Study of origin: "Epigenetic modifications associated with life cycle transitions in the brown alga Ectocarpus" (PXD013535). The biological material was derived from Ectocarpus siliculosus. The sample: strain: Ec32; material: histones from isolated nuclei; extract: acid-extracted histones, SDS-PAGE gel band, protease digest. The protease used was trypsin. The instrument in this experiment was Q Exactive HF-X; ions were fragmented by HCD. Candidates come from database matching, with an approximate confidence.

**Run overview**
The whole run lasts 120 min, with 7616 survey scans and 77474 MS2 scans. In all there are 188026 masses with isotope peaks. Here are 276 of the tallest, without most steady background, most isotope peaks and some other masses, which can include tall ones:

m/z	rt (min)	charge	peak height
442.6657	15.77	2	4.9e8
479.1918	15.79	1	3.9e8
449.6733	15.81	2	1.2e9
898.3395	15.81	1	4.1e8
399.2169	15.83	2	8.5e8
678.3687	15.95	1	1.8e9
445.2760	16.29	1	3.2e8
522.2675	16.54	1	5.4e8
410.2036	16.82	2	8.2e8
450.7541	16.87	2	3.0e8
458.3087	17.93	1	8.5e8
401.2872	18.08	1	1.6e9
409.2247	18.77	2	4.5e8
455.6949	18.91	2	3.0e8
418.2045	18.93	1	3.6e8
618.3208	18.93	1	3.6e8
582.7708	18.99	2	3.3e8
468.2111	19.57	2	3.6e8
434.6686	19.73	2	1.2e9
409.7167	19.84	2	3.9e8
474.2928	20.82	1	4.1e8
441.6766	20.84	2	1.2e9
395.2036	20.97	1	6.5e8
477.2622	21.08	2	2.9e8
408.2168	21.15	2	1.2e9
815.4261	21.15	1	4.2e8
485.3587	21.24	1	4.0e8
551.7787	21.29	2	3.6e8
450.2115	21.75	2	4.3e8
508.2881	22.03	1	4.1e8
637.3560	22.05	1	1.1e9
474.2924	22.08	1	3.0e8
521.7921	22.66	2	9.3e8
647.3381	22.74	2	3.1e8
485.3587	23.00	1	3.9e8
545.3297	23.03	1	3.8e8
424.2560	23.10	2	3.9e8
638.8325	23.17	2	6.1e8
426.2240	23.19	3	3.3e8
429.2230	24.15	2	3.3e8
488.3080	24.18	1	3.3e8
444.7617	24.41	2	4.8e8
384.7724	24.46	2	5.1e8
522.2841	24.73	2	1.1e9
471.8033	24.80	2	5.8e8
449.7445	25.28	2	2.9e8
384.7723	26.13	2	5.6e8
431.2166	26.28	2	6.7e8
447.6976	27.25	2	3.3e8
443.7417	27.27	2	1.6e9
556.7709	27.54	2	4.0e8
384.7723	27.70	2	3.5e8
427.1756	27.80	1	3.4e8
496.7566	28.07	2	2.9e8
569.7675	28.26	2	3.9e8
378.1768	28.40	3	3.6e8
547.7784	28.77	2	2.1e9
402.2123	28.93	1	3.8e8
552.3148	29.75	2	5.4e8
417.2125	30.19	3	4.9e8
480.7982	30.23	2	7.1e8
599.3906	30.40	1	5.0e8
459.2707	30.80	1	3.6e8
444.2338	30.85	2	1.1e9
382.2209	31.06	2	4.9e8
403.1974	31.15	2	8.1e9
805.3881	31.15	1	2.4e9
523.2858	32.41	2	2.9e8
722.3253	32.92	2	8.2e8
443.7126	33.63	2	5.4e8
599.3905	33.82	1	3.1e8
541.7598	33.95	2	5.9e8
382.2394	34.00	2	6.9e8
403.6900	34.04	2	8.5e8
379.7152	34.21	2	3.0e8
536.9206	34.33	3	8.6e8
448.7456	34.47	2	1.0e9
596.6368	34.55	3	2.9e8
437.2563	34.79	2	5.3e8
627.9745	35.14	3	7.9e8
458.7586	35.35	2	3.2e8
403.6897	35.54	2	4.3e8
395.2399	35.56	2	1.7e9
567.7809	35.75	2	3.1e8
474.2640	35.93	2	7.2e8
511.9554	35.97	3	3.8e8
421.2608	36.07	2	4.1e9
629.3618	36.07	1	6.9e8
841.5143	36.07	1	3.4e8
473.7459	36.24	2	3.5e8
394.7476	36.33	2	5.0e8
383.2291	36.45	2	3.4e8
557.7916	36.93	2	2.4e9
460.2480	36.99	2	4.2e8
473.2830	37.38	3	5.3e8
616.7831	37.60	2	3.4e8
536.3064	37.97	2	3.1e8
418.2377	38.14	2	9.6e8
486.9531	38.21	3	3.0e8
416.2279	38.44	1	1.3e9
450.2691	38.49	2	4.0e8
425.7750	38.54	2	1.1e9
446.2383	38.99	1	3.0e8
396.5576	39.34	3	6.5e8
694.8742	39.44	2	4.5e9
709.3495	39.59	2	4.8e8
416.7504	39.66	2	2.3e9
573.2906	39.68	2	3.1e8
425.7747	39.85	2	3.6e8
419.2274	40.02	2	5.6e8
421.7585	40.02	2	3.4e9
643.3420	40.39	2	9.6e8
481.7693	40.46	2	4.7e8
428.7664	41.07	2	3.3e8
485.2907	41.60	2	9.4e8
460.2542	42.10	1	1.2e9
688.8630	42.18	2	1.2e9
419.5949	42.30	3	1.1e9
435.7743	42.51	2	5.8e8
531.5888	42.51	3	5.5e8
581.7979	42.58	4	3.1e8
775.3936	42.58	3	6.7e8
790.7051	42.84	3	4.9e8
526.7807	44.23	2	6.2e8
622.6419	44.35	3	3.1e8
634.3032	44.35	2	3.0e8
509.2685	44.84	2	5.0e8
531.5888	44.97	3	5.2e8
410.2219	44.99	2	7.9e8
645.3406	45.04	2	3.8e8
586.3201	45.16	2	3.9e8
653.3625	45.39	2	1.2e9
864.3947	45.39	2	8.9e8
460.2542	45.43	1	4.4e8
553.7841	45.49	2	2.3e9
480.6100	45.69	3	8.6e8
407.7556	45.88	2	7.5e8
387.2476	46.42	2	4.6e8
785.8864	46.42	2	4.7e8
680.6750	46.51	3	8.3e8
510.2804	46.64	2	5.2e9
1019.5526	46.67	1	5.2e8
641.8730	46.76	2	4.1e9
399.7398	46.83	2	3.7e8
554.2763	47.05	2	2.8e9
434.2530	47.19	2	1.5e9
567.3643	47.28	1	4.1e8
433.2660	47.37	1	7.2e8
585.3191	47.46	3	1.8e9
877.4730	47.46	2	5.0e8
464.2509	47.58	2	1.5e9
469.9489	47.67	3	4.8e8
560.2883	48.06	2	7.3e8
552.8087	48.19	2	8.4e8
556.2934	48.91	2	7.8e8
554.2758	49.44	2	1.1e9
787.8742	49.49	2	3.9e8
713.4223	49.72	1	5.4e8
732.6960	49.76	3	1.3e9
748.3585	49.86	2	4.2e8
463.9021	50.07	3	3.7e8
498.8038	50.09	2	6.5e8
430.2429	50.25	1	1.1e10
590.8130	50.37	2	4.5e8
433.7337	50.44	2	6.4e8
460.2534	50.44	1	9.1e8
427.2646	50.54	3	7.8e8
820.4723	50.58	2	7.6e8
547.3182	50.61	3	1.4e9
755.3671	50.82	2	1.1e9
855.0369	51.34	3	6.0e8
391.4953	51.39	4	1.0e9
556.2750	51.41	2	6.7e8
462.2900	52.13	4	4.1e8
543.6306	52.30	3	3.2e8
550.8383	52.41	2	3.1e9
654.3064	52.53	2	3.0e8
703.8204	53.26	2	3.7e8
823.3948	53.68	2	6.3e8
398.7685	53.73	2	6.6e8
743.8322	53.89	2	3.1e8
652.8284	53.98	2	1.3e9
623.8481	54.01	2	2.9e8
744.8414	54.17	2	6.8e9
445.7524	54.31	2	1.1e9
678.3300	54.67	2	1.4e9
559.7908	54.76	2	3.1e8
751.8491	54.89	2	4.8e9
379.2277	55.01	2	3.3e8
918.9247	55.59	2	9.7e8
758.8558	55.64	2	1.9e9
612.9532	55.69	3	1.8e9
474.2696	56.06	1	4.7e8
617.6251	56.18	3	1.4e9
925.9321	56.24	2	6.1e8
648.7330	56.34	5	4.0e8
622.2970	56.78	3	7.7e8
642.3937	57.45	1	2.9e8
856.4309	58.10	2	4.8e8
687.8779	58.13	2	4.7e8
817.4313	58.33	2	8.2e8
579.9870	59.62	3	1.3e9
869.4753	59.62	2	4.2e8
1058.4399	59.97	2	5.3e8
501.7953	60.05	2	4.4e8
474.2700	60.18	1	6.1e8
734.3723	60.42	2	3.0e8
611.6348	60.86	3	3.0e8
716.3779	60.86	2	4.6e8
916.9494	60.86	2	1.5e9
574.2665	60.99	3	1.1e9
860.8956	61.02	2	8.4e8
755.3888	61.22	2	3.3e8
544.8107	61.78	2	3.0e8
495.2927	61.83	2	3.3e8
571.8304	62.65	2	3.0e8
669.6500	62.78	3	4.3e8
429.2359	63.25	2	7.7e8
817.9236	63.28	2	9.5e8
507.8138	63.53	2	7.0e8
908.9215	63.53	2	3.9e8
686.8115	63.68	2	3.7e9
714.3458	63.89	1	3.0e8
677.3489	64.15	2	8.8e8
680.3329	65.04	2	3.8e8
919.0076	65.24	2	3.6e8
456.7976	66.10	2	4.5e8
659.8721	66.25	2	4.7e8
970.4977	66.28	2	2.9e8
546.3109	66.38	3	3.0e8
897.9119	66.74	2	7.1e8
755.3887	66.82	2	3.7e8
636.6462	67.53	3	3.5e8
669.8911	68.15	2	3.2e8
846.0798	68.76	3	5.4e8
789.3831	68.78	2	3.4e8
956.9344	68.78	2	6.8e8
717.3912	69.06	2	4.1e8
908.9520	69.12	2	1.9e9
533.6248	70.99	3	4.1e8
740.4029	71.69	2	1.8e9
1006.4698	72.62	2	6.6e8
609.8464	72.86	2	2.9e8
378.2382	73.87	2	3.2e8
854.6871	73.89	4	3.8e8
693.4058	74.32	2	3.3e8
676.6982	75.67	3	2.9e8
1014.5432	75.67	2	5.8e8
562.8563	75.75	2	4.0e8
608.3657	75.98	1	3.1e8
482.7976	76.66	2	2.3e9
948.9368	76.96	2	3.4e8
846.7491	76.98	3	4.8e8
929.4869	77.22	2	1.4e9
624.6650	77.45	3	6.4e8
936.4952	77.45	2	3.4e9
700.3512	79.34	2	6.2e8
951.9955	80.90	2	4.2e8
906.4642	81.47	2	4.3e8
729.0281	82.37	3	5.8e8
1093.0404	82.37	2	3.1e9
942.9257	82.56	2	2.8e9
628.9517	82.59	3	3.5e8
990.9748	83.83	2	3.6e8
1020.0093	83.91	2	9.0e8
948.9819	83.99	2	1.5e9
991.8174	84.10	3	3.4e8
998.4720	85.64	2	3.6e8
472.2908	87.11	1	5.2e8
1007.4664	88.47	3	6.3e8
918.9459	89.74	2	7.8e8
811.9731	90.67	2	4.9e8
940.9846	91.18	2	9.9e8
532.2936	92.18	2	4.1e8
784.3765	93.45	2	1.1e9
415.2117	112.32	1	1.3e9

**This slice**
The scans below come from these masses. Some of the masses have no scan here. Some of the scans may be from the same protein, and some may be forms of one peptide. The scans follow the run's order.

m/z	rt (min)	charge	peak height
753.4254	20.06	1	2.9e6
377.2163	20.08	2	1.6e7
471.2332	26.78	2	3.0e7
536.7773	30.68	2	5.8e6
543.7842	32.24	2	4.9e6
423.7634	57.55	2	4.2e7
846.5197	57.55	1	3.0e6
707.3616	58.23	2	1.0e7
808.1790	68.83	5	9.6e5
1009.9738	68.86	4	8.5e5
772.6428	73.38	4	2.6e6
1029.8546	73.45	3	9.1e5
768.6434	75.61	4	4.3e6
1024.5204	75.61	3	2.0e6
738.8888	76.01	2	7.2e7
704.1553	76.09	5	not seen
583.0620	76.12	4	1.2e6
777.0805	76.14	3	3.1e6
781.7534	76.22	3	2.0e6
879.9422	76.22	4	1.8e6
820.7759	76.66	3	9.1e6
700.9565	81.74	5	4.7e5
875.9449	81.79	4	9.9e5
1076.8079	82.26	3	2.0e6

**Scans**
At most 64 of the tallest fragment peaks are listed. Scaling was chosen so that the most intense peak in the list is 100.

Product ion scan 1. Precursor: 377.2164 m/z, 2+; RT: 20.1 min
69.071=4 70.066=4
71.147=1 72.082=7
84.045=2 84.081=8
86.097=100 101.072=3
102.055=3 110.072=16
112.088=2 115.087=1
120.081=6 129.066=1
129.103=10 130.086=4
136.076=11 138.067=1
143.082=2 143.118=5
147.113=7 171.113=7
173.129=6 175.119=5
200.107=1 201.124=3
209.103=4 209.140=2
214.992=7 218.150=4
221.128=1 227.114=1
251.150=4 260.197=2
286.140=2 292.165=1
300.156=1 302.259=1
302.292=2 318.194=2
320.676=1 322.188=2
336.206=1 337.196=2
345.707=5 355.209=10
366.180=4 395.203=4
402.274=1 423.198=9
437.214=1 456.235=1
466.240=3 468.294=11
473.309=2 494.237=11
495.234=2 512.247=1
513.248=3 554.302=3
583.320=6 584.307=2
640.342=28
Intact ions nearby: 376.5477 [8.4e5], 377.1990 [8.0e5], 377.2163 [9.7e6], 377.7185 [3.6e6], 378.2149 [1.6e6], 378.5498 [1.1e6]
ID: IGDIHAK (prob. 0.98)
Source protein: Inositol 2-dehydrogenase (Esi_0249_0030, D7FTB5)
Peak assignments:
86.097 imm L/I
640.342 y6
110.072 imm H
468.294 y4
355.209 y3
129.103 y1-H2O
423.198 int GDIH
84.081 imm K-NH3
147.113 y1
171.113 b2
583.320 y5
143.118 a2
218.150 y2
251.150 int IH
130.086 y1-NH3
366.180 int DIH
209.103 int HA
201.124 y2-NH3
322.188 int IHA
286.140 b3
320.676 y6^2+
437.214 int DIHA
292.165 y5^2+

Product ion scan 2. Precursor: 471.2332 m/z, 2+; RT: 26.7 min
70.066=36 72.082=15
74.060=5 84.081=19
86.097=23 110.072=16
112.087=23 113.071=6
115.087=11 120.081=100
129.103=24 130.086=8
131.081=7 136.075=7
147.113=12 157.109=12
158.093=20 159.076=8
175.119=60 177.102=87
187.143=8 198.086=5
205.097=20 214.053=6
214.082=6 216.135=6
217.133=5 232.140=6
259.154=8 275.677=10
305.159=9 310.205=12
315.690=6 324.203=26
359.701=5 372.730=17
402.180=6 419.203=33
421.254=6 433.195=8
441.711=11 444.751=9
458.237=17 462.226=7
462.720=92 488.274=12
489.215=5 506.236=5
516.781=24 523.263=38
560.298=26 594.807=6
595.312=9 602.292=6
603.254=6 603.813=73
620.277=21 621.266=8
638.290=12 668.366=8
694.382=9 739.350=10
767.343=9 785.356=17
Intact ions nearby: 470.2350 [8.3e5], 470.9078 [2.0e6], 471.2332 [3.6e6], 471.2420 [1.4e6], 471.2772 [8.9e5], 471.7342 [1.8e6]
ID: RFDSNFR (prob. 0.99)
Source protein: Inositol 2-dehydrogenase (Esi_0249_0030, D7FTB5)
Peak assignments:
120.081 imm F
462.720 p-NH3^2+
175.119 y1
523.263 y4
419.203 b3
112.087 imm R-NH3
620.277 b5
158.093 y1-NH3
785.356 y6
638.290 y5
157.109 y1-H2O
739.350 a6
305.159 y2-NH3
767.343 b6
621.266 y5-NH3
462.226 p-H2O^2+
402.180 b3-NH3
603.254 b5-NH3
506.236 b4

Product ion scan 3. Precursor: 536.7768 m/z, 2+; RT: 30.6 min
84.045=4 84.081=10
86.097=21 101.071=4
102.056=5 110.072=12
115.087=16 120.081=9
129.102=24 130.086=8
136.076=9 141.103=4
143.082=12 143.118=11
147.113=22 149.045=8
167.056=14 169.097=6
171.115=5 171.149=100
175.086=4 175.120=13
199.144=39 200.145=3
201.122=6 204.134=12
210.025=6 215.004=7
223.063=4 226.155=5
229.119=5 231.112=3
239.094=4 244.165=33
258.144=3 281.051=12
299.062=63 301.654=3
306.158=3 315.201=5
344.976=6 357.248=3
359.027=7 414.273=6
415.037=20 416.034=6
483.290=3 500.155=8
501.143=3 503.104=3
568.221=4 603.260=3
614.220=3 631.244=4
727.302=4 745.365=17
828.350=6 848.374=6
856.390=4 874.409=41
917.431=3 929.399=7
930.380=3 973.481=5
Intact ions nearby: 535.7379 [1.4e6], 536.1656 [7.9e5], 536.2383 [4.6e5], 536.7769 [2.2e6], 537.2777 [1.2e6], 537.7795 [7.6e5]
ID: VVEGC[+57.0215]NGLPK (prob. 0.99)
Source protein: Inositol 2-dehydrogenase (Esi_0249_0030, D7FTB5)
Peak assignments:
171.149 a2
874.409 y8
199.144 b2
244.165 y2
129.102 y1-H2O
147.113 y1
86.097 imm L/I
745.365 y7
143.118 int GL-CO
84.081 imm K-NH3
130.086 y1-NH3
414.273 y4
201.122 int VE-CO
226.155 y2-H2O
171.115 int GL
102.056 imm E
229.119 int VE
973.481 y9
856.390 y8-H2O
84.045 imm E-H2O
357.248 y3

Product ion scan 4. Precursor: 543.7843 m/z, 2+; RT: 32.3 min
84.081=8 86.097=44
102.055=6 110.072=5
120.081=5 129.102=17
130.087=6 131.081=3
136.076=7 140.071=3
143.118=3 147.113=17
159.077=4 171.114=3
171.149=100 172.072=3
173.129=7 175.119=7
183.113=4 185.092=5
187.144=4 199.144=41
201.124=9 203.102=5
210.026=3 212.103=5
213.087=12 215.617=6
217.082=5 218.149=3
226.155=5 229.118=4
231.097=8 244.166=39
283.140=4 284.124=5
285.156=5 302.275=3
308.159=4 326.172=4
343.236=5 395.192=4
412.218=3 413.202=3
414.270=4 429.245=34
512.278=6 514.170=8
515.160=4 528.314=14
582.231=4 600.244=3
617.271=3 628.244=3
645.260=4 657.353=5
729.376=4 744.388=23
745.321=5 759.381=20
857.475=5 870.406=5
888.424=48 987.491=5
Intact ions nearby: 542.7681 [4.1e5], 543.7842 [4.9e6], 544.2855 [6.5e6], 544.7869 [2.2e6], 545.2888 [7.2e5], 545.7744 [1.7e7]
Against scan 3, this peptide measures about 14.02 Da heavier. Shared peaks include that scan's b2, y1, y2 and y4. Moved by the same mass: that scan's y7 to 759.381, y8 to 888.424, y9 to 987.491.
ID: VVEGC[+71.0371]NGLPK (prob. 0.70)
Source protein: Inositol 2-dehydrogenase (Esi_0249_0030, D7FTB5), if the peptide is right
Peak assignments:
171.149 a2
888.424 y8
86.097 imm L/I
199.144 b2
244.166 y2
759.381 y7
129.102 y1-H2O
147.113 y1
528.314 y5
201.124 int VE-CO
84.081 imm K-NH3
102.055 imm E
130.087 y1-NH3
987.491 y9
226.155 y2-H2O
870.406 y8-H2O
285.156 int NGL
229.118 int VE
414.270 y4
143.118 int GL-CO
171.114 int GL
172.072 int NG

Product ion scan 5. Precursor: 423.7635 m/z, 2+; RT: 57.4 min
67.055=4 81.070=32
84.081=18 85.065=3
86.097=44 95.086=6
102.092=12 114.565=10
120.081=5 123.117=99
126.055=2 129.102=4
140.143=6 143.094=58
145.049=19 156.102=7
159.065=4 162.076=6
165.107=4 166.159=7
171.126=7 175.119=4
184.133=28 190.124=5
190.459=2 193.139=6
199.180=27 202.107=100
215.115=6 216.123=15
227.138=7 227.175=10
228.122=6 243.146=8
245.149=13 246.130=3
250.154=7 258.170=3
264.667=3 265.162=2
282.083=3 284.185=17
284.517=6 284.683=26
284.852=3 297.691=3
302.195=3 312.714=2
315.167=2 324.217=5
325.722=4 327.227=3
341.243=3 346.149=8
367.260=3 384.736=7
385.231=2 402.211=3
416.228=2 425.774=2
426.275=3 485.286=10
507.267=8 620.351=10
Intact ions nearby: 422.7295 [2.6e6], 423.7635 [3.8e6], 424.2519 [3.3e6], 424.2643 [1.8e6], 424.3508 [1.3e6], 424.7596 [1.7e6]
ID: LLLGFQR (prob. 0.85)
Source protein: Inositol 2-dehydrogenase (Esi_0249_0030, D7FTB5)
Peak assignments:
86.097 imm L/I
199.180 a2
620.351 y5
227.175 b2
507.267 y4
120.081 imm F
175.119 y1

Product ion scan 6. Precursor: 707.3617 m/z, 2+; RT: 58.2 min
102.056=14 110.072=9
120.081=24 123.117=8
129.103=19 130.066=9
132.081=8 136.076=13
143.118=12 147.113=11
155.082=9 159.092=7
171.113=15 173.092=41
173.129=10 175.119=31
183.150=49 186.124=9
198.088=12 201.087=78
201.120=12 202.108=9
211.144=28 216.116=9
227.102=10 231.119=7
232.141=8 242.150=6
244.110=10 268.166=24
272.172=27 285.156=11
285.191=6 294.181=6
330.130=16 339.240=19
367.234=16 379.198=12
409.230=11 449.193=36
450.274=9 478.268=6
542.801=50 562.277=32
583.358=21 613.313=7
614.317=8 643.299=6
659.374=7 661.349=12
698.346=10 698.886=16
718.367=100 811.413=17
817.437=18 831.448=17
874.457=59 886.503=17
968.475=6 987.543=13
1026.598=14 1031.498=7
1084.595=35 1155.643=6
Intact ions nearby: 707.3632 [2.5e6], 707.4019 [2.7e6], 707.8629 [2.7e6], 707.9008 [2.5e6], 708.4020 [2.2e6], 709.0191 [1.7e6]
ID: AEEPLGVGVIGC[+57.0215]GR (prob. 0.99)
Source protein: Inositol 2-dehydrogenase (Esi_0249_0030, D7FTB5)
Peak assignments:
718.367 y7
201.087 b2
874.457 y9
542.801 y11^2+
183.150 int PL-CO
173.092 a2
449.193 y4
1084.595 y11
562.277 y5
175.119 y1
211.144 int PL
268.166 int PLG
817.437 y8
367.234 int PLGV
330.130 b3
171.113 int LG
102.056 imm E
987.543 y10
143.118 int LG-CO
661.349 y6
227.102 int EP
232.141 y2

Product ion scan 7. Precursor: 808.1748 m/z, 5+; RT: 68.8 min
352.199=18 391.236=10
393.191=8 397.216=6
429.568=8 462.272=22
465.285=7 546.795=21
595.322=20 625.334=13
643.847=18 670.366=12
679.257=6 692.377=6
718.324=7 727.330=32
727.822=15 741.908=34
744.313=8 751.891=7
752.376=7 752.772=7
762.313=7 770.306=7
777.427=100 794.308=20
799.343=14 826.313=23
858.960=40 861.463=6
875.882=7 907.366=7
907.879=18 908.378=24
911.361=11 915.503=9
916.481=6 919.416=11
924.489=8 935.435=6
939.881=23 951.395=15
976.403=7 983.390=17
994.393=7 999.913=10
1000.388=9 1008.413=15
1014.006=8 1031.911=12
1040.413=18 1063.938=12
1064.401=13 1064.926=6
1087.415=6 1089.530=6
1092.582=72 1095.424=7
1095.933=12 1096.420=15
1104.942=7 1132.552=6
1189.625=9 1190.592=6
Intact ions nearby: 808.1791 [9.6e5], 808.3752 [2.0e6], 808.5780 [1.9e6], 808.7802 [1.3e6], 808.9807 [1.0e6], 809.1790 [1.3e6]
ID: TIHITSRDPAPPPVAYLQNSGGIFMDM[+31.9898]TSHDFDM[+15.9949]AR (prob. 0.50); else TIHITSRDPAPPPVAYLQNSGGIFM[+31.9898]DMTSHDFDM[+15.9949]AR (prob. 0.35)
Source protein: Inositol 2-dehydrogenase (Esi_0249_0030, D7FTB5)
Peak assignments (first sequence):
777.427 b15^2+
1092.582 b10
858.960 b16^2+
741.908 b14^2+
908.378 y16-CH4SO^2+ isotope
826.313 y13^2+
939.881 y16^2+
462.272 int PPPVA
546.795 b10^2+
595.322 b11^2+
643.847 b12^2+
1040.413 y18^2+
352.199 b3
907.879 y16-CH4SO^2+
983.390 y17^2+
951.395 y17-CH4SO^2+
1008.413 y18-CH4SO^2+
625.334 int PPPVAY
1031.911 y18-NH3^2+
1095.933 y19-NH3^2+
911.361 y15^2+
391.236 int PPPV
1189.625 b11
915.503 b17^2+
393.191 y3
924.489 b8
429.568 b12^3+
770.306 y6
465.285 b4
907.366 y7
752.772 y12^2+
976.403 y8-H2O
994.393 y8
1095.424 y19-H2O^2+
692.377 b13^2+
397.216 b11^3+

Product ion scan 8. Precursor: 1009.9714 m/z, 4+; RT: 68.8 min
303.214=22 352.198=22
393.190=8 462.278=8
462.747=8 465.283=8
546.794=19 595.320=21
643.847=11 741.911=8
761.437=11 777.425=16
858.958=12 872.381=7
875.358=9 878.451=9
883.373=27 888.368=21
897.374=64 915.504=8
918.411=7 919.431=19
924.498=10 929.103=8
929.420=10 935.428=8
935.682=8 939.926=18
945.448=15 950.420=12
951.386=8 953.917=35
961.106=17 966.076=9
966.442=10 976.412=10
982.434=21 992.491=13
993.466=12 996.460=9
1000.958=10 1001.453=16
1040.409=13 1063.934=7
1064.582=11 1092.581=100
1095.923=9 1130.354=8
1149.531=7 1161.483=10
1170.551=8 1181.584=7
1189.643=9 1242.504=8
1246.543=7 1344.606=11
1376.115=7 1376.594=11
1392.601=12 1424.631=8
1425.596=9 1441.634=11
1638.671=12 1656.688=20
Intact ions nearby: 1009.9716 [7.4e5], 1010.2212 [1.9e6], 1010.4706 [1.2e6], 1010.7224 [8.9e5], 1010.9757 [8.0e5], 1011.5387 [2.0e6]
ID: TIHITSRDPAPPPVAYLQNSGGIFMDM[+31.9898]TSHDFDM[+15.9949]AR (prob. 0.20); else TIHITSRDPAPPPVAYLQNSGGIFM[+31.9898]DMTSHDFDM[+15.9949]AR (prob. 0.15)
Source protein: Inositol 2-dehydrogenase (Esi_0249_0030, D7FTB5), if the peptide is right
Peak assignments (first sequence):
1092.581 b10
352.198 b3
595.320 b11^2+
982.434 y26^3+
546.794 b10^2+
777.425 b15^2+
1040.409 y18^2+
858.958 b16^2+
643.847 b12^2+
1064.582 a10
924.498 b8
976.412 y8-H2O
1189.643 b11
1095.923 y19-NH3^2+
1424.631 y25^2+
1242.504 y21^2+
741.911 b14^2+
465.283 b4
462.747 b8^2+
915.504 b17^2+
393.190 y3
1376.115 y24^2+

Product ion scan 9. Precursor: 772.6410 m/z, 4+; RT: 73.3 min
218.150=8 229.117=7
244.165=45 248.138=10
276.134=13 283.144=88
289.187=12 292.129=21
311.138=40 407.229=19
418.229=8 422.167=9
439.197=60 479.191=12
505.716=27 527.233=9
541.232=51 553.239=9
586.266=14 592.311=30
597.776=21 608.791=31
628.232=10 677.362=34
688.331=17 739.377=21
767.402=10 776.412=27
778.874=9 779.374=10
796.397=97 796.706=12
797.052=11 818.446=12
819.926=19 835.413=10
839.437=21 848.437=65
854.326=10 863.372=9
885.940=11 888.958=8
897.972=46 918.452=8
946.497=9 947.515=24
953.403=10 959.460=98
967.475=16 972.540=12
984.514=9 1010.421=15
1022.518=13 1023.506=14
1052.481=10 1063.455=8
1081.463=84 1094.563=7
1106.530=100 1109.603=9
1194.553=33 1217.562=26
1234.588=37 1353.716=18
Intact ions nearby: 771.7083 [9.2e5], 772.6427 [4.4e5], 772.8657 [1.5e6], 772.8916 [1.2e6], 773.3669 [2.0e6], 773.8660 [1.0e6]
ID: EM[+15.9949]VHDPEVGAIVVGSPTPFHAEQIIEAAK (prob. 0.99)
Source protein: Inositol 2-dehydrogenase (Esi_0249_0030, D7FTB5)
Peak assignments:
1081.463 b10
848.437 y16^2+
541.232 b10^2+
897.972 y17^2+
677.362 y12^2+
1194.553 b11
505.716 b9^2+
776.412 y14^2+
947.515 y18^2+
839.437 y16-H2O^2+
597.776 b11^2+
819.926 y15^2+
1353.716 y12
1010.421 b9
972.540 y9
289.187 y3
479.191 int HDPE
628.232 b5
953.403 b8
767.402 y14-H2O^2+
854.326 b7
1109.603 y10
418.229 y4
218.150 y2
1063.455 b10-H2O
888.958 y17-H2O^2+
Another precursor seems to contribute: FYQFYGFGQYPK (2+), giving y2 244.165, b2 311.138, y3 407.229, b3 439.197, b4 586.266, y5 592.311, y6 739.377, y7 796.397, y8 959.460, y9 1106.530, y10 1234.588

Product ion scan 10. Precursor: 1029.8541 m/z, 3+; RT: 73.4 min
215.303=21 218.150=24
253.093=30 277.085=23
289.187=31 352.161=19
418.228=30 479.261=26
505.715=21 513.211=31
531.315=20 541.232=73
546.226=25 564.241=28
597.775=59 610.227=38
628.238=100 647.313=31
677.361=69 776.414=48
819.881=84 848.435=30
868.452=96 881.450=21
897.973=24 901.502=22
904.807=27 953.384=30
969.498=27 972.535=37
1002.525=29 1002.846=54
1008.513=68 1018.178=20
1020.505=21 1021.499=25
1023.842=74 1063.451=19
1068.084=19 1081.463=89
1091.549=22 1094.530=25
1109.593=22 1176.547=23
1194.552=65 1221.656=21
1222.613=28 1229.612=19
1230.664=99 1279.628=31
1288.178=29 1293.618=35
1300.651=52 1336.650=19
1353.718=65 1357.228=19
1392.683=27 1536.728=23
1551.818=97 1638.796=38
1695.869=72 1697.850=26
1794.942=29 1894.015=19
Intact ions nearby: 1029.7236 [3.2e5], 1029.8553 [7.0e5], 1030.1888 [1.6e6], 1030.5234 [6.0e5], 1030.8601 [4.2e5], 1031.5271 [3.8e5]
The same neutral mass as scan 9, in a different charge state and at about the same time. Shared peaks include that scan's y4, y9, y10, y12, y12^2+, y14^2+, y16^2+ and y17^2+.
ID: EM[+15.9949]VHDPEVGAIVVGSPTPFHAEQIIEAAK (prob. 0.99)
Source protein: Inositol 2-dehydrogenase (Esi_0249_0030, D7FTB5)
Peak assignments:
628.238 b5
1230.664 y24^2+
1551.818 y14
1081.463 b10
1023.842 p-H2O^3+
541.232 b10^2+
1695.869 y16
677.361 y12^2+
1353.718 y12
1194.552 b11
597.775 b11^2+
776.414 y14^2+
610.227 b5-H2O
972.535 y9
1293.618 b12
289.187 y3
647.313 b12^2+
513.211 b4
848.435 y16^2+
253.093 int HD
418.228 y4
1288.178 y25^2+
1794.942 y17
564.241 b5-CH4SO
904.807 y26^3+
1392.683 b13
218.150 y2
897.973 y17^2+
1536.728 b15
277.085 b2
1176.547 b11-H2O
901.502 y8
1109.593 y10
1221.656 y24-H2O^2+
505.715 b9^2+
531.315 y5
1068.084 y21^2+
1063.451 b10-H2O
352.161 int VHD
1894.015 y18
1229.612 b12-CH4SO

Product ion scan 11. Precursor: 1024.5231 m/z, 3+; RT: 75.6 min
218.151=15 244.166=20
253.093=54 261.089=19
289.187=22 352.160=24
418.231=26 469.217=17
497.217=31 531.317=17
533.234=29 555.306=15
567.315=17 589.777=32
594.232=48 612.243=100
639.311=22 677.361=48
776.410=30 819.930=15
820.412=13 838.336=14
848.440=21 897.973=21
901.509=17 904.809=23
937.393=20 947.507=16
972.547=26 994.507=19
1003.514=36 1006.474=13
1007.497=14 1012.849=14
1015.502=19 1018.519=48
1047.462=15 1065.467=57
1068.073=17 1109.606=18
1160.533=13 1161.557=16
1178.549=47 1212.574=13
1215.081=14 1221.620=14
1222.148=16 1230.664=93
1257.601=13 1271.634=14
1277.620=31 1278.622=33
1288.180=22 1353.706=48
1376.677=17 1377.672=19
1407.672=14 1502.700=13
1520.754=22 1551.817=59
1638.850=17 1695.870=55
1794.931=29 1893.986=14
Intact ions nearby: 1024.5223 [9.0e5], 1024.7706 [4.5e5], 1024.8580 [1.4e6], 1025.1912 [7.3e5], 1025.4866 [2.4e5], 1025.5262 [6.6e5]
Against scan 9, this peptide measures about 15.99 Da lighter. Recurring here: scan 9's y10, y12, y12^2+, y14^2+, y15^2+, y16^2+, y17^2+ and y18^2+. Moved by the same mass, divided by the ion's charge: that scan's b5 to 612.243, b7 to 838.336, b10 to 1065.467, b10^2+ to 533.234, b11 to 1178.549.
ID: EMVHDPEVGAIVVGSPTPFHAEQIIEAAK (prob. 0.99)
Source protein: Inositol 2-dehydrogenase (Esi_0249_0030, D7FTB5)
Peak assignments:
612.243 b5
1230.664 y24^2+
1551.817 y14
1065.467 b10
1695.870 y16
253.093 int HD
1353.706 y12
594.232 b5-H2O
677.361 y12^2+
1018.519 p-H2O^3+
1178.549 b11
1278.622 b12 isotope
589.777 b11^2+
497.217 b4
1277.620 b12
776.410 y14^2+
533.234 b10^2+
1794.931 y17
418.231 y4
972.547 y9
352.160 int VHD
904.809 y26^3+
1288.180 y25^2+
639.311 b12^2+
289.187 y3
1520.754 b15
848.440 y16^2+
897.973 y17^2+
937.393 b8
261.089 b2
1377.672 b13 isotope
1109.606 y10
469.217 b8^2+
531.317 y5
1638.850 y15
567.315 int PEVGAI
901.509 y8
1068.073 y21^2+
1376.677 b13
1222.148 y24-NH3^2+
947.507 y18^2+
555.306 y10^2+
218.151 y2
1047.462 b10-H2O
819.930 y15^2+
1893.986 y18
838.336 b7
1160.533 b11-H2O

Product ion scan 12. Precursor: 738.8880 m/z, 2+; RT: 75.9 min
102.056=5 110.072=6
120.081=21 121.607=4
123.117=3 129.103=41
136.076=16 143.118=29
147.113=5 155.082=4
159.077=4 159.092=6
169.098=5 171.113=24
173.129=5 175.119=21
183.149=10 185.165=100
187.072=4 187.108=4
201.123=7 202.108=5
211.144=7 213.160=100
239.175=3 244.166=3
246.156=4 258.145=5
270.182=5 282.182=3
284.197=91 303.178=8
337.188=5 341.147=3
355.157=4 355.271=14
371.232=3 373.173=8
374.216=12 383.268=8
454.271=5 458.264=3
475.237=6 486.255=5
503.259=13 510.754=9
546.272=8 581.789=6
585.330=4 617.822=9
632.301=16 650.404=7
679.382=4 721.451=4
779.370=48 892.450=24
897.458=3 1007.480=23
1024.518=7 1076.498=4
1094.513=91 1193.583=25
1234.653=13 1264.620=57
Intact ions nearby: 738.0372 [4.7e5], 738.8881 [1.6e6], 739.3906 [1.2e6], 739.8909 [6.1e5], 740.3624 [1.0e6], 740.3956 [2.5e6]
ID: LVAVSDIFEEAGAR (prob. 0.99)
Source protein: Inositol 2-dehydrogenase (Esi_0249_0030, D7FTB5)
Peak assignments:
213.160 b2
185.165 a2
284.197 b3
1094.513 y10
1264.620 y12
779.370 y7
143.118 int VA-CO
1193.583 y11
171.113 int VA
892.450 y8
1007.480 y9
175.119 y1
120.081 imm F
632.301 y6
355.271 a4
503.259 y5
374.216 y4
373.173 int AVSD
383.268 b4
303.178 y3
258.145 int AVS
270.182 int VAV
169.098 int VS-H2O
102.056 imm E
585.330 b6
1076.498 y10-H2O
187.108 int VS
246.156 y2

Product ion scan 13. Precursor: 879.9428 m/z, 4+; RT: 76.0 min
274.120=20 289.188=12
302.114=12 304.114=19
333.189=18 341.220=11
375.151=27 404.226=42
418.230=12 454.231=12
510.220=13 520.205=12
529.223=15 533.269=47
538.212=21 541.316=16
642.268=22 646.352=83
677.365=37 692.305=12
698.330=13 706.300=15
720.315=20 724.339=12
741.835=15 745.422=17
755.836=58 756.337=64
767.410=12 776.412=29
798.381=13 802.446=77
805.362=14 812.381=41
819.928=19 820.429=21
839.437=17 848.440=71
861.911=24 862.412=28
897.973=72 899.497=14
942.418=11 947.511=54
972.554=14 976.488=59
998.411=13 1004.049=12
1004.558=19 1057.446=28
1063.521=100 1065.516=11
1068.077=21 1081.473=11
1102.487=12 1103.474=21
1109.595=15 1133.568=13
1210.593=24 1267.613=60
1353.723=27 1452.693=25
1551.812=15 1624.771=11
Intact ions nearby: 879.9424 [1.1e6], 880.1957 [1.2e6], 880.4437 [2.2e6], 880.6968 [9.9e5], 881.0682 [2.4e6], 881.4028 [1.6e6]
Relative to scan 10, this peptide measures about 429.20 Da heavier. The peaks in common include that scan's y10, y12, y12^2+, y14, y14^2+, y16^2+, y17^2+ and y21^2+. Moved by the same mass, divided by the ion's charge: that scan's b4 to 942.418 (b7 here), b5 to 1057.446 (b8 here), b9^2+ to 720.315 (b12^2+ here), b10^2+ to 755.836 (b13^2+ here), b11^2+ to 812.381 (b14^2+ here).
ID: DWKEM[+15.9949]VHDPEVGAIVVGSPTPFHAEQIIEAAK (prob. 0.99)
Source protein: Inositol 2-dehydrogenase (Esi_0249_0030, D7FTB5)
Peak assignments:
897.973 y17^2+
848.440 y16^2+
756.337 b13^2+ isotope
755.836 b13^2+
947.511 y18^2+
812.381 b14^2+
677.365 y12^2+
776.412 y14^2+
862.412 b15^2+ isotope
1057.446 b8
1353.723 y12
861.911 b15^2+
642.268 b10^2+
820.429 y15^2+ isotope
1068.077 y21^2+
274.120 a2
720.315 b12^2+
1004.558 y19^2+ isotope
819.928 y15^2+
745.422 y22^3+
839.437 y16-H2O^2+
529.223 b8^2+
1109.595 y10
1551.812 y14
805.362 b6
767.410 y14-H2O^2+
1004.049 y19^2+
418.230 y4
302.114 b2
289.188 y3
454.231 int PEVGA
942.418 b7
341.220 int VGAI

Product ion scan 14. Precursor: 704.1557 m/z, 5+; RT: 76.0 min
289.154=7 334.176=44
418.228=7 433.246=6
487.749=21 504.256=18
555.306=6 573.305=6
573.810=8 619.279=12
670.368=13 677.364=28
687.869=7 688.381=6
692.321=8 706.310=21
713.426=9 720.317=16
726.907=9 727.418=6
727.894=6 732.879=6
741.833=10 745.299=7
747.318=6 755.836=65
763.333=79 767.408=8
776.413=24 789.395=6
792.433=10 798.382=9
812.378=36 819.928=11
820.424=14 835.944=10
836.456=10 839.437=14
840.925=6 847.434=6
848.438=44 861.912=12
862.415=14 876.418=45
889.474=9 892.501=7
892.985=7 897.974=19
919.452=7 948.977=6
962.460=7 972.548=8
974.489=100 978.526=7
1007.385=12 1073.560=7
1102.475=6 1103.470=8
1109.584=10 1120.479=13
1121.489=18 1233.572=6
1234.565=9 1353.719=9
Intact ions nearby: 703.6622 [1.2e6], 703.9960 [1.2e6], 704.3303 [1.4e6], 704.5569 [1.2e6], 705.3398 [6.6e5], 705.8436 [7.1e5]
The same neutral mass as scan 13, in a different charge state and at about the same time. The peaks in common include scan 13's b15^2+, y4, y12, y12^2+, y14^2+, y15^2+, y16^2+ and y17^2+.
ID: DWKEM[+15.9949]VHDPEVGAIVVGSPTPFHAEQIIEAAK (prob. 0.90)
Source protein: Inositol 2-dehydrogenase (Esi_0249_0030, D7FTB5)
Peak assignments:
755.836 b13^2+
848.438 y16^2+
812.378 b14^2+
677.364 y12^2+
776.413 y14^2+
897.974 y17^2+
720.317 b12^2+
862.415 b15^2+ isotope
820.424 y15^2+ isotope
839.437 y16-H2O^2+
861.912 b15^2+
819.928 y15^2+
1353.719 y12
767.408 y14-H2O^2+
418.228 y4
555.306 y10^2+
747.318 b13-NH3^2+
Another precursor seems to contribute: GVQDSEEFDLIIGSDGANSR (3+), giving y5 504.256, y6 619.279, y7 706.310, b7 745.299, y8 763.333, y9 876.418, b10 1120.479, b11 1233.572

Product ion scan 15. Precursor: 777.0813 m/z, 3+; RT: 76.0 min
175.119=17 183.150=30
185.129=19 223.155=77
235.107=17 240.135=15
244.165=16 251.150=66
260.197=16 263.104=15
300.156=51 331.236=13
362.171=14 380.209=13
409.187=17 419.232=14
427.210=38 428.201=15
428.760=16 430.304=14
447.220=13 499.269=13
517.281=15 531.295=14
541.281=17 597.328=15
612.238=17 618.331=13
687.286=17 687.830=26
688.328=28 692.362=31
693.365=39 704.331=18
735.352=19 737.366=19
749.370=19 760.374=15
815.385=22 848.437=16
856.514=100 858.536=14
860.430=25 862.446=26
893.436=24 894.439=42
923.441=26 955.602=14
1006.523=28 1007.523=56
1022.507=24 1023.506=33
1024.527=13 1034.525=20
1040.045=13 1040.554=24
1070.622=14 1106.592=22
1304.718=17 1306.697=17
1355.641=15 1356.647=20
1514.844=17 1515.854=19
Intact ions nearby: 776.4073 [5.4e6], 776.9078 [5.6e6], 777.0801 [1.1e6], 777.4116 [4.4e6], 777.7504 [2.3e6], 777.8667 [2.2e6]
ID: HIFC[+57.0215]EKPISFDVPTIDVALK (prob. 0.99)
Source protein: Inositol 2-dehydrogenase (Esi_0249_0030, D7FTB5)
Peak assignments:
856.514 y8
223.155 a2
251.150 b2
1007.523 b8-H2O
894.439 b7-H2O
688.328 b11^2+ isotope
687.830 b11^2+
1040.554 y18^2+ isotope
815.385 b6
1356.647 b11-H2O
737.366 b12^2+
1515.854 y14 isotope
687.286 b5
1304.718 y12
1514.844 y14
260.197 y2
428.760 y8^2+
597.328 int PTIDVA
1070.622 y10
362.171 int FDV
430.304 y4
331.236 y3
380.209 b3-H2O
1040.045 y18^2+
Another precursor seems to contribute: ALDFVLSNPGYIDK (2+), giving b2 185.129, b3 300.156, y6 692.362, y8 893.436, y9 1006.523

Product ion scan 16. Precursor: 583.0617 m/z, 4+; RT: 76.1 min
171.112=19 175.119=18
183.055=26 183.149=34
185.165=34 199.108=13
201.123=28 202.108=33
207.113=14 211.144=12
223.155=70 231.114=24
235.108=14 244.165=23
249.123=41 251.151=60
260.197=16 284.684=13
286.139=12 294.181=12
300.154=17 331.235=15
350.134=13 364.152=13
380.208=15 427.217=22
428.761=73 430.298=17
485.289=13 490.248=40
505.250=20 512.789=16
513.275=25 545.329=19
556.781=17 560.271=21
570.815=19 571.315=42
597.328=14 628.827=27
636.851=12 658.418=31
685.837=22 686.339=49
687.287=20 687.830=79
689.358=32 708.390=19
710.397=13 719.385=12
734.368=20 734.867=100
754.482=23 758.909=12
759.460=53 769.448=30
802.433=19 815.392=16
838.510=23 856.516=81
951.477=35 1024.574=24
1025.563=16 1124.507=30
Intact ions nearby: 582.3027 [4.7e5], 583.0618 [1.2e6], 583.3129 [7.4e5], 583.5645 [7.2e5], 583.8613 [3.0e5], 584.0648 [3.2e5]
Same neutral mass as scan 15, in a different charge state and at about the same time. Shared peaks include scan 15's b5, b6, b11^2+, y2, y3, y4, y8 and y8^2+.
ID: HIFC[+57.0215]EKPISFDVPTIDVALK (prob. 0.99)
Source protein: Inositol 2-dehydrogenase (Esi_0249_0030, D7FTB5)
Peak assignments:
856.516 y8
687.830 b11^2+
428.761 y8^2+
223.155 a2
251.151 b2
759.460 y7
658.418 y6
838.510 y8-H2O
427.217 int PTID
560.271 int PISFD
687.287 b5
545.329 y5
556.781 b9^2+
430.298 y4
260.197 y2
815.392 b6
331.235 y3
380.208 b3-H2O
597.328 int PTIDVA
350.134 int SFD
286.139 int DVA

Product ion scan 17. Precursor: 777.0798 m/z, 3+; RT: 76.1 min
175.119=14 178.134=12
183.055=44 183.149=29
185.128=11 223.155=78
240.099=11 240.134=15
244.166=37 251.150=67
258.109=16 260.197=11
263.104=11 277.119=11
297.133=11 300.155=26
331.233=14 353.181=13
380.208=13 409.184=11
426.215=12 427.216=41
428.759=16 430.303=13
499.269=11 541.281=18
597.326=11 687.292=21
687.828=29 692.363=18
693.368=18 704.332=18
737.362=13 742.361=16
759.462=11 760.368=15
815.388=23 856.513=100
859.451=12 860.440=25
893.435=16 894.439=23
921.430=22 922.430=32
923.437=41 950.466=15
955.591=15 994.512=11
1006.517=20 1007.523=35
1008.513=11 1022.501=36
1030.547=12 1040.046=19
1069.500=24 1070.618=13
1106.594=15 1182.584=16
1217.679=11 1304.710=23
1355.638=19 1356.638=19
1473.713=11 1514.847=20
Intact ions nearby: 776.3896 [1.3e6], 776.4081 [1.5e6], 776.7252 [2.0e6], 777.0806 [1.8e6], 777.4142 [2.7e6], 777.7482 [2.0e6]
Same neutral mass as scan 16, in a different charge state and at about the same time. Recurring here: scan 16's b6, b11^2+, y2, y3, y4, y7, y8 and y8^2+.
ID: HIFC[+57.0215]EKPISFDVPTIDVALK (prob. 0.99)
Source protein: Inositol 2-dehydrogenase (Esi_0249_0030, D7FTB5)
Peak assignments:
856.513 y8
223.155 a2
251.150 b2
427.216 int PTID
1007.523 b8-H2O
687.828 b11^2+
1304.710 y12
815.388 b6
894.439 b7-H2O
687.292 b5
1514.847 y14
1356.638 b11-H2O
1040.046 y18^2+
428.759 y8^2+
950.466 b16^2+
955.591 y9
331.233 y3
380.208 b3-H2O
737.362 b12^2+
430.303 y4
1070.618 y10
263.104 int FD
1473.713 b12
597.326 int PTIDVA
759.462 y7
260.197 y2
1217.679 y11
Another precursor seems to contribute: ALDFVLSNPGYIDK (2+), giving b2 185.128, b3 300.155, y6 692.363, y8 893.435, y9 1006.517

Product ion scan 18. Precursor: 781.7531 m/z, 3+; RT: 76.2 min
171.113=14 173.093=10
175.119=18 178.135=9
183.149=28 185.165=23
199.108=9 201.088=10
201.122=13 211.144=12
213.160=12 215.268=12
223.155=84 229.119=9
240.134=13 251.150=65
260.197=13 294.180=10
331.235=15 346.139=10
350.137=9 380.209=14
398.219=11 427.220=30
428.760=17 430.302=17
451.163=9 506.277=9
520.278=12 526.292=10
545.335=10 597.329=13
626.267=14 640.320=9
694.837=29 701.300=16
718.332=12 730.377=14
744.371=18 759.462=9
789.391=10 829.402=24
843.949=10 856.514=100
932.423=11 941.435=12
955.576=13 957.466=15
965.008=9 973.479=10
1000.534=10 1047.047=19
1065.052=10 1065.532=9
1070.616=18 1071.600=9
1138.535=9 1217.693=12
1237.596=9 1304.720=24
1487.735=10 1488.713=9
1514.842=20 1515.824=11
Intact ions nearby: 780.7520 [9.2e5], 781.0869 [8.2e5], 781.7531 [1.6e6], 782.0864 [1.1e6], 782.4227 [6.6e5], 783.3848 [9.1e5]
Against scan 15, the neutral mass is about 14.02 Da heavier. The peaks in common include scan 15's y2, y3, y4, y8, y8^2+, y10, y12 and y14. Shifted by that mass, divided by the ion's charge: that scan's b5 to 701.300, b6 to 829.402, b11^2+ to 694.837, b12^2+ to 744.371, y18^2+ to 1047.047.
ID: HIFC[+71.0371]EKPISFDVPTIDVALK (prob. 0.75)
Source protein: Inositol 2-dehydrogenase (Esi_0249_0030, D7FTB5), if the peptide is right
Peak assignments:
856.514 y8
223.155 a2
251.150 b2
427.220 int PTID
694.837 b11^2+
183.149 int PI-CO
1304.720 y12
829.402 b6
1514.842 y14
1047.047 y18^2+
744.371 b12^2+
1070.616 y10
430.302 y4
428.760 y8^2+
701.300 b5
957.466 b16^2+
331.235 y3
380.209 b3-H2O
171.113 int VA
260.197 y2
955.576 y9
201.122 int IS
211.144 int PI
520.278 b8^2+
1217.693 y11
398.219 b3
545.335 y5
1487.735 b12
199.108 int PT
350.137 int SFD
451.163 int FC[+71.0371]E
965.008 y17-NH3^2+
759.462 y7
229.119 int ID

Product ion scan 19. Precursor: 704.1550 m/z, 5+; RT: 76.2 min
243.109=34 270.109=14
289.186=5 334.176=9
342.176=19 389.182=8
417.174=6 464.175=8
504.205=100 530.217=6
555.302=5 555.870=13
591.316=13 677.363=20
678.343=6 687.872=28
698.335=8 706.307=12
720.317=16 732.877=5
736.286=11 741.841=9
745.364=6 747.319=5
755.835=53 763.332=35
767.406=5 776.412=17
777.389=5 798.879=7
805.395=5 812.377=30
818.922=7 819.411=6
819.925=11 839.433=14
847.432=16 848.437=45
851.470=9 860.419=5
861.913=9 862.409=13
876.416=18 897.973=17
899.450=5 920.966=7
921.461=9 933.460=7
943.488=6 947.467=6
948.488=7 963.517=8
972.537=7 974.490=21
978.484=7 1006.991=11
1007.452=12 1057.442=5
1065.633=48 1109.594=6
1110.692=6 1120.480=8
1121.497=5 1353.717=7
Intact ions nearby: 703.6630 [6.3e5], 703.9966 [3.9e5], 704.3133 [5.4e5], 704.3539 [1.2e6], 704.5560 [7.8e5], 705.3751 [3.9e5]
Same neutral mass as scan 13, in a different charge state and at about the same time. The peaks in common include scan 13's y3, y10, y12, y12^2+, y14^2+, y15^2+, y16^2+ and y17^2+.
ID: DWKEM[+15.9949]VHDPEVGAIVVGSPTPFHAEQIIEAAK (prob. 0.90)
Source protein: Inositol 2-dehydrogenase (Esi_0249_0030, D7FTB5)
Peak assignments:
755.835 b13^2+
848.437 y16^2+
812.377 b14^2+
677.363 y12^2+
897.973 y17^2+
776.412 y14^2+
720.317 b12^2+
839.433 y16-H2O^2+
862.409 b15^2+ isotope
819.925 y15^2+
861.913 b15^2+
1353.717 y12
972.537 y9
1109.594 y10
555.302 y10^2+
1057.442 b8
289.186 y3
767.406 y14-H2O^2+
747.319 b13-NH3^2+
Another precursor seems to contribute: GVQDSEEFDLIIGSDGANSR (3+), giving y7 706.307, y8 763.332, y9 876.416, b10 1120.480

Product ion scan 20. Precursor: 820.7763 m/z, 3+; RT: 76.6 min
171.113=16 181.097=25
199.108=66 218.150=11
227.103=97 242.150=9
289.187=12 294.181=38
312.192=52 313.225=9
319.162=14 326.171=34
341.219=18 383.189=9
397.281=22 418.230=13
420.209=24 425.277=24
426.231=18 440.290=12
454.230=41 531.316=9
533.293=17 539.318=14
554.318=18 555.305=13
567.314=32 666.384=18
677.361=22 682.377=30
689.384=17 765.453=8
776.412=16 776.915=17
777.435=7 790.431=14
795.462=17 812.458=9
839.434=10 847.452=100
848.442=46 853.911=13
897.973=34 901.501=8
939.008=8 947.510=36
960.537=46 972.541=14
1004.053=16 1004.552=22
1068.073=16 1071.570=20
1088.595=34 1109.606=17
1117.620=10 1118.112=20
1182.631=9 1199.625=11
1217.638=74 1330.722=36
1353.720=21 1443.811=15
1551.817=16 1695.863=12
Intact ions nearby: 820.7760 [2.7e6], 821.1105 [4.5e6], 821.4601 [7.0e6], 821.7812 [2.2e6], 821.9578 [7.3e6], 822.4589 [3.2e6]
Relative to scan 11, the neutral mass is about 611.24 Da lighter. Recurring here: scan 11's y12^2+, y14, y14^2+, y16, y16^2+, y17^2+, y18^2+ and y21^2+. Shifted by that mass: that scan's b7 to 227.103 (b2 here), b10 to 454.230 (b5 here), b11 to 567.314 (b6 here), b12 to 666.384 (b7 here), b13 to 765.453 (b8 here).
ID: PEVGAIVVGSPTPFHAEQIIEAAK (prob. 0.99)
Source protein: Inositol 2-dehydrogenase (Esi_0249_0030, D7FTB5)
Peak assignments:
227.103 b2
199.108 a2
848.442 y16^2+
454.230 b5
947.510 y18^2+
326.171 b3
897.973 y17^2+
567.314 b6
677.361 y12^2+
1004.552 y19^2+ isotope
1353.720 y12
341.219 int VGAI
666.384 b7
776.915 y14^2+ isotope
1109.606 y10
1068.073 y21^2+
1004.053 y19^2+
1551.817 y14
776.412 y14^2+
539.318 a6
972.541 y9
555.305 y10^2+
418.230 y4
1695.863 y16
289.187 y3
218.150 y2
839.434 y16-H2O^2+
1117.620 y22^2+
242.150 int QI
531.316 y5
383.189 b4
765.453 b8
901.501 y8

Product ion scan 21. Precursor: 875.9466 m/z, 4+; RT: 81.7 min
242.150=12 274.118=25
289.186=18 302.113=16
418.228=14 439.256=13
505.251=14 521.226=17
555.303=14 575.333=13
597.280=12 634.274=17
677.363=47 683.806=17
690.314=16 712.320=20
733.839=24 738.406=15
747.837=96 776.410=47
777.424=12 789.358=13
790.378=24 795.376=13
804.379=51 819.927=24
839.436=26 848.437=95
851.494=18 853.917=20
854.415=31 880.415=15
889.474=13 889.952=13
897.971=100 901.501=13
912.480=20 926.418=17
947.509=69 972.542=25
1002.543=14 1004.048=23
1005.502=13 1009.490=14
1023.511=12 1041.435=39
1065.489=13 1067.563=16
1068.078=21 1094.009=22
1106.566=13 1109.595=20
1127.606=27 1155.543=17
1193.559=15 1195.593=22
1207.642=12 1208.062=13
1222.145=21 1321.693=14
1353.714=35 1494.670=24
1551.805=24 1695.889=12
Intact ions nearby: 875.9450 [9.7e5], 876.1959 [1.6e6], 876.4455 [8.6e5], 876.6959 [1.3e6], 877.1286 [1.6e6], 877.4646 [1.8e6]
Against scan 19, the neutral mass is about 15.98 Da lighter. Shared peaks include scan 19's y10, y10^2+, y12, y12^2+, y14^2+, y15^2+, y16^2+ and y17^2+. Moved by the same mass, divided by the ion's charge: that scan's b12^2+ to 712.320, b13^2+ to 747.837, b14^2+ to 804.379, b15^2+ to 853.917.
ID: DWKEMVHDPEVGAIVVGSPTPFHAEQIIEAAK (prob. 0.99)
Source protein: Inositol 2-dehydrogenase (Esi_0249_0030, D7FTB5)
Peak assignments:
897.971 y17^2+
747.837 b13^2+
848.437 y16^2+
947.509 y18^2+
804.379 b14^2+
677.363 y12^2+
776.410 y14^2+
1041.435 b8
1353.714 y12
854.415 b15^2+ isotope
839.436 y16-H2O^2+
274.118 a2
972.542 y9
1494.670 b13
819.927 y15^2+
1551.805 y14
1004.048 y19^2+
1068.078 y21^2+
1222.145 y24-NH3^2+
712.320 b12^2+
853.917 b15^2+
1109.595 y10
289.186 y3
521.226 b8^2+
926.418 b7
683.806 b11^2+
634.274 b10^2+
302.113 b2
555.303 y10^2+
418.228 y4
901.501 y8
795.376 b14-H2O^2+
789.358 b6
242.150 int QI

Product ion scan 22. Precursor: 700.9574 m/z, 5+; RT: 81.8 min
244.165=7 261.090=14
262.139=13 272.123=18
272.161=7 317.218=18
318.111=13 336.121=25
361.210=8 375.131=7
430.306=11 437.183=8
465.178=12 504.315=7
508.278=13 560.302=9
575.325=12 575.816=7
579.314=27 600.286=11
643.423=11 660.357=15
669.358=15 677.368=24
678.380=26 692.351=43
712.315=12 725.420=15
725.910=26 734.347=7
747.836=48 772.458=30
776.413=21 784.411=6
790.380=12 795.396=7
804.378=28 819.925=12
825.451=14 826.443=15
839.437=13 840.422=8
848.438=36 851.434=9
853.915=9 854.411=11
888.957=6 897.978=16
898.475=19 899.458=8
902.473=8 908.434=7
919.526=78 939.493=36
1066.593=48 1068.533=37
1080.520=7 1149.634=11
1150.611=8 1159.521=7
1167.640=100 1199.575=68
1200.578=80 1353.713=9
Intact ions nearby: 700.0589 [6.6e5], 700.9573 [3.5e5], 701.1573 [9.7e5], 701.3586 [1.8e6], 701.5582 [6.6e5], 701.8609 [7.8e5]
Same neutral mass as scan 21, at another charge and at about the same time. Recurring here: that scan's b14^2+, b15^2+, y12, y12^2+, y14^2+, y15^2+, y16^2+ and y17^2+.
ID: DWKEMVHDPEVGAIVVGSPTPFHAEQIIEAAK (prob. 0.90)
Source protein: Inositol 2-dehydrogenase (Esi_0249_0030, D7FTB5)
Peak assignments:
747.836 b13^2+
848.438 y16^2+
772.458 y7
804.378 b14^2+
677.368 y12^2+
776.413 y14^2+
898.475 y17^2+ isotope
272.123 int EAA
897.978 y17^2+
839.437 y16-H2O^2+
819.925 y15^2+
712.315 b12^2+
854.411 b15^2+ isotope
1353.713 y12
853.915 b15^2+
272.161 y3-NH3
888.957 y17-H2O^2+
Another precursor seems to contribute: TVMENFVAFVDK (2+), giving y2 262.139, y3 361.210, y4 508.278, y5 579.314, y6 678.380, y7 825.451, y8 939.493, y9 1068.533, y10 1199.575

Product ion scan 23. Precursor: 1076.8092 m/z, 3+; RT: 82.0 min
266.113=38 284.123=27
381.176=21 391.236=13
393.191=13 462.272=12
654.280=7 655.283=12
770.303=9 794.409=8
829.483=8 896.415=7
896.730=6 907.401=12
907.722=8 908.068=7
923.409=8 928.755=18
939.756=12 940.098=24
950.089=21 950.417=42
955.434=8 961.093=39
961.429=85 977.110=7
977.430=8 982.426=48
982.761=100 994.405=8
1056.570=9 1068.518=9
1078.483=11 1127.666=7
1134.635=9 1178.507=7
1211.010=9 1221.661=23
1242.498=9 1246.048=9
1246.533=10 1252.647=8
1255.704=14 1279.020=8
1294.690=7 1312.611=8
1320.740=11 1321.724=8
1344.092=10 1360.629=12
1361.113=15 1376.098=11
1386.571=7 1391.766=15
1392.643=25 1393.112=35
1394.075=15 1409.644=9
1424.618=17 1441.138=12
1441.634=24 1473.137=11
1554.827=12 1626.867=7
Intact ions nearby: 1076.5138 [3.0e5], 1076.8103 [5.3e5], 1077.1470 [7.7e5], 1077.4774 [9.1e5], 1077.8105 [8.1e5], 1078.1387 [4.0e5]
ID: DPAPPPVAYLQNSGGIFM[+31.9898]DMTSHDFDM[+15.9949]AR (prob. 0.20); else DPAPPPVAYLQNSGGIFMDM[+31.9898]TSHDFDM[+15.9949]AR (prob. 0.15)
Source protein: Inositol 2-dehydrogenase (Esi_0249_0030, D7FTB5), if the peptide is right
Peak assignments (first sequence):
982.761 y26^3+ isotope
982.426 y26^3+
266.113 b3-H2O
284.123 b3
1441.634 y26-CH4SO^2+ isotope
381.176 b4
1424.618 y25^2+
1361.113 b25^2+
393.191 y3
655.283 y5
1441.138 y26-CH4SO^2+
1473.137 y26^2+
1376.098 y24^2+
1344.092 y24-CH4SO^2+
1242.498 y21^2+
770.303 y6
994.405 y8

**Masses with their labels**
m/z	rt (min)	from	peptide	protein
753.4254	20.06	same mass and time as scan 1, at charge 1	IGDIHAK	Inositol 2-dehydrogenase (D7FTB5)
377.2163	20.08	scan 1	IGDIHAK	Inositol 2-dehydrogenase (D7FTB5)
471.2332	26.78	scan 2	RFDSNFR	Inositol 2-dehydrogenase (D7FTB5)
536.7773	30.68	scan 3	VVEGC[+57.0215]NGLPK	Inositol 2-dehydrogenase (D7FTB5)
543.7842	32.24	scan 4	VVEGC[+71.0371]NGLPK (uncertain)	Inositol 2-dehydrogenase (D7FTB5), if the peptide is right
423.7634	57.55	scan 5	LLLGFQR	Inositol 2-dehydrogenase (D7FTB5)
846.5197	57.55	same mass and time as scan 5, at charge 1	LLLGFQR	Inositol 2-dehydrogenase (D7FTB5)
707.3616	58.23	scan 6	AEEPLGVGVIGC[+57.0215]GR	Inositol 2-dehydrogenase (D7FTB5)
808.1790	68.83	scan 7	TIHITSRDPAPPPVAYLQNSGGIFMDM[+31.9898]TSHDFDM[+15.9949]AR (site uncertain)	Inositol 2-dehydrogenase (D7FTB5)
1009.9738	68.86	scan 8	TIHITSRDPAPPPVAYLQNSGGIFMDM[+31.9898]TSHDFDM[+15.9949]AR (only a guess)	Inositol 2-dehydrogenase (D7FTB5), if the peptide is right
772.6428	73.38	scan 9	EM[+15.9949]VHDPEVGAIVVGSPTPFHAEQIIEAAK	Inositol 2-dehydrogenase (D7FTB5)
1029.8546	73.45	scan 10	EM[+15.9949]VHDPEVGAIVVGSPTPFHAEQIIEAAK	Inositol 2-dehydrogenase (D7FTB5)
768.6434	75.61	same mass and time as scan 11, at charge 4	EMVHDPEVGAIVVGSPTPFHAEQIIEAAK	Inositol 2-dehydrogenase (D7FTB5)
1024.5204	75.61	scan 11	EMVHDPEVGAIVVGSPTPFHAEQIIEAAK	Inositol 2-dehydrogenase (D7FTB5)
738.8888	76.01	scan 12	LVAVSDIFEEAGAR	Inositol 2-dehydrogenase (D7FTB5)
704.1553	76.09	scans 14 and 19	DWKEM[+15.9949]VHDPEVGAIVVGSPTPFHAEQIIEAAK	Inositol 2-dehydrogenase (D7FTB5)
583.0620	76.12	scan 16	HIFC[+57.0215]EKPISFDVPTIDVALK	Inositol 2-dehydrogenase (D7FTB5)
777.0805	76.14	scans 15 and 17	HIFC[+57.0215]EKPISFDVPTIDVALK	Inositol 2-dehydrogenase (D7FTB5)
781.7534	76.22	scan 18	HIFC[+71.0371]EKPISFDVPTIDVALK (uncertain)	Inositol 2-dehydrogenase (D7FTB5), if the peptide is right
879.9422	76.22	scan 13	DWKEM[+15.9949]VHDPEVGAIVVGSPTPFHAEQIIEAAK	Inositol 2-dehydrogenase (D7FTB5)
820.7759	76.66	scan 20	PEVGAIVVGSPTPFHAEQIIEAAK	Inositol 2-dehydrogenase (D7FTB5)
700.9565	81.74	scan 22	DWKEMVHDPEVGAIVVGSPTPFHAEQIIEAAK	Inositol 2-dehydrogenase (D7FTB5)
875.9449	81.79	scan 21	DWKEMVHDPEVGAIVVGSPTPFHAEQIIEAAK	Inositol 2-dehydrogenase (D7FTB5)
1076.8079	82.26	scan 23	DPAPPPVAYLQNSGGIFM[+31.9898]DMTSHDFDM[+15.9949]AR (only a guess)	Inositol 2-dehydrogenase (D7FTB5), if the peptide is right

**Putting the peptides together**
- Scans 1, 2, 3, 5, 6, 7, 9, 10, 11, 12, 13, 14, 15, 16, 17, 19, 20, 21 and 22: 11 peptides of Inositol 2-dehydrogenase (Esi_0249_0030, D7FTB5). These scans cover residues 47-67, 78-101, 105-136, 140-159, 168-181 and 197-232 of its 391 residues. Scans 4, 8, 18 and 23 may belong here too.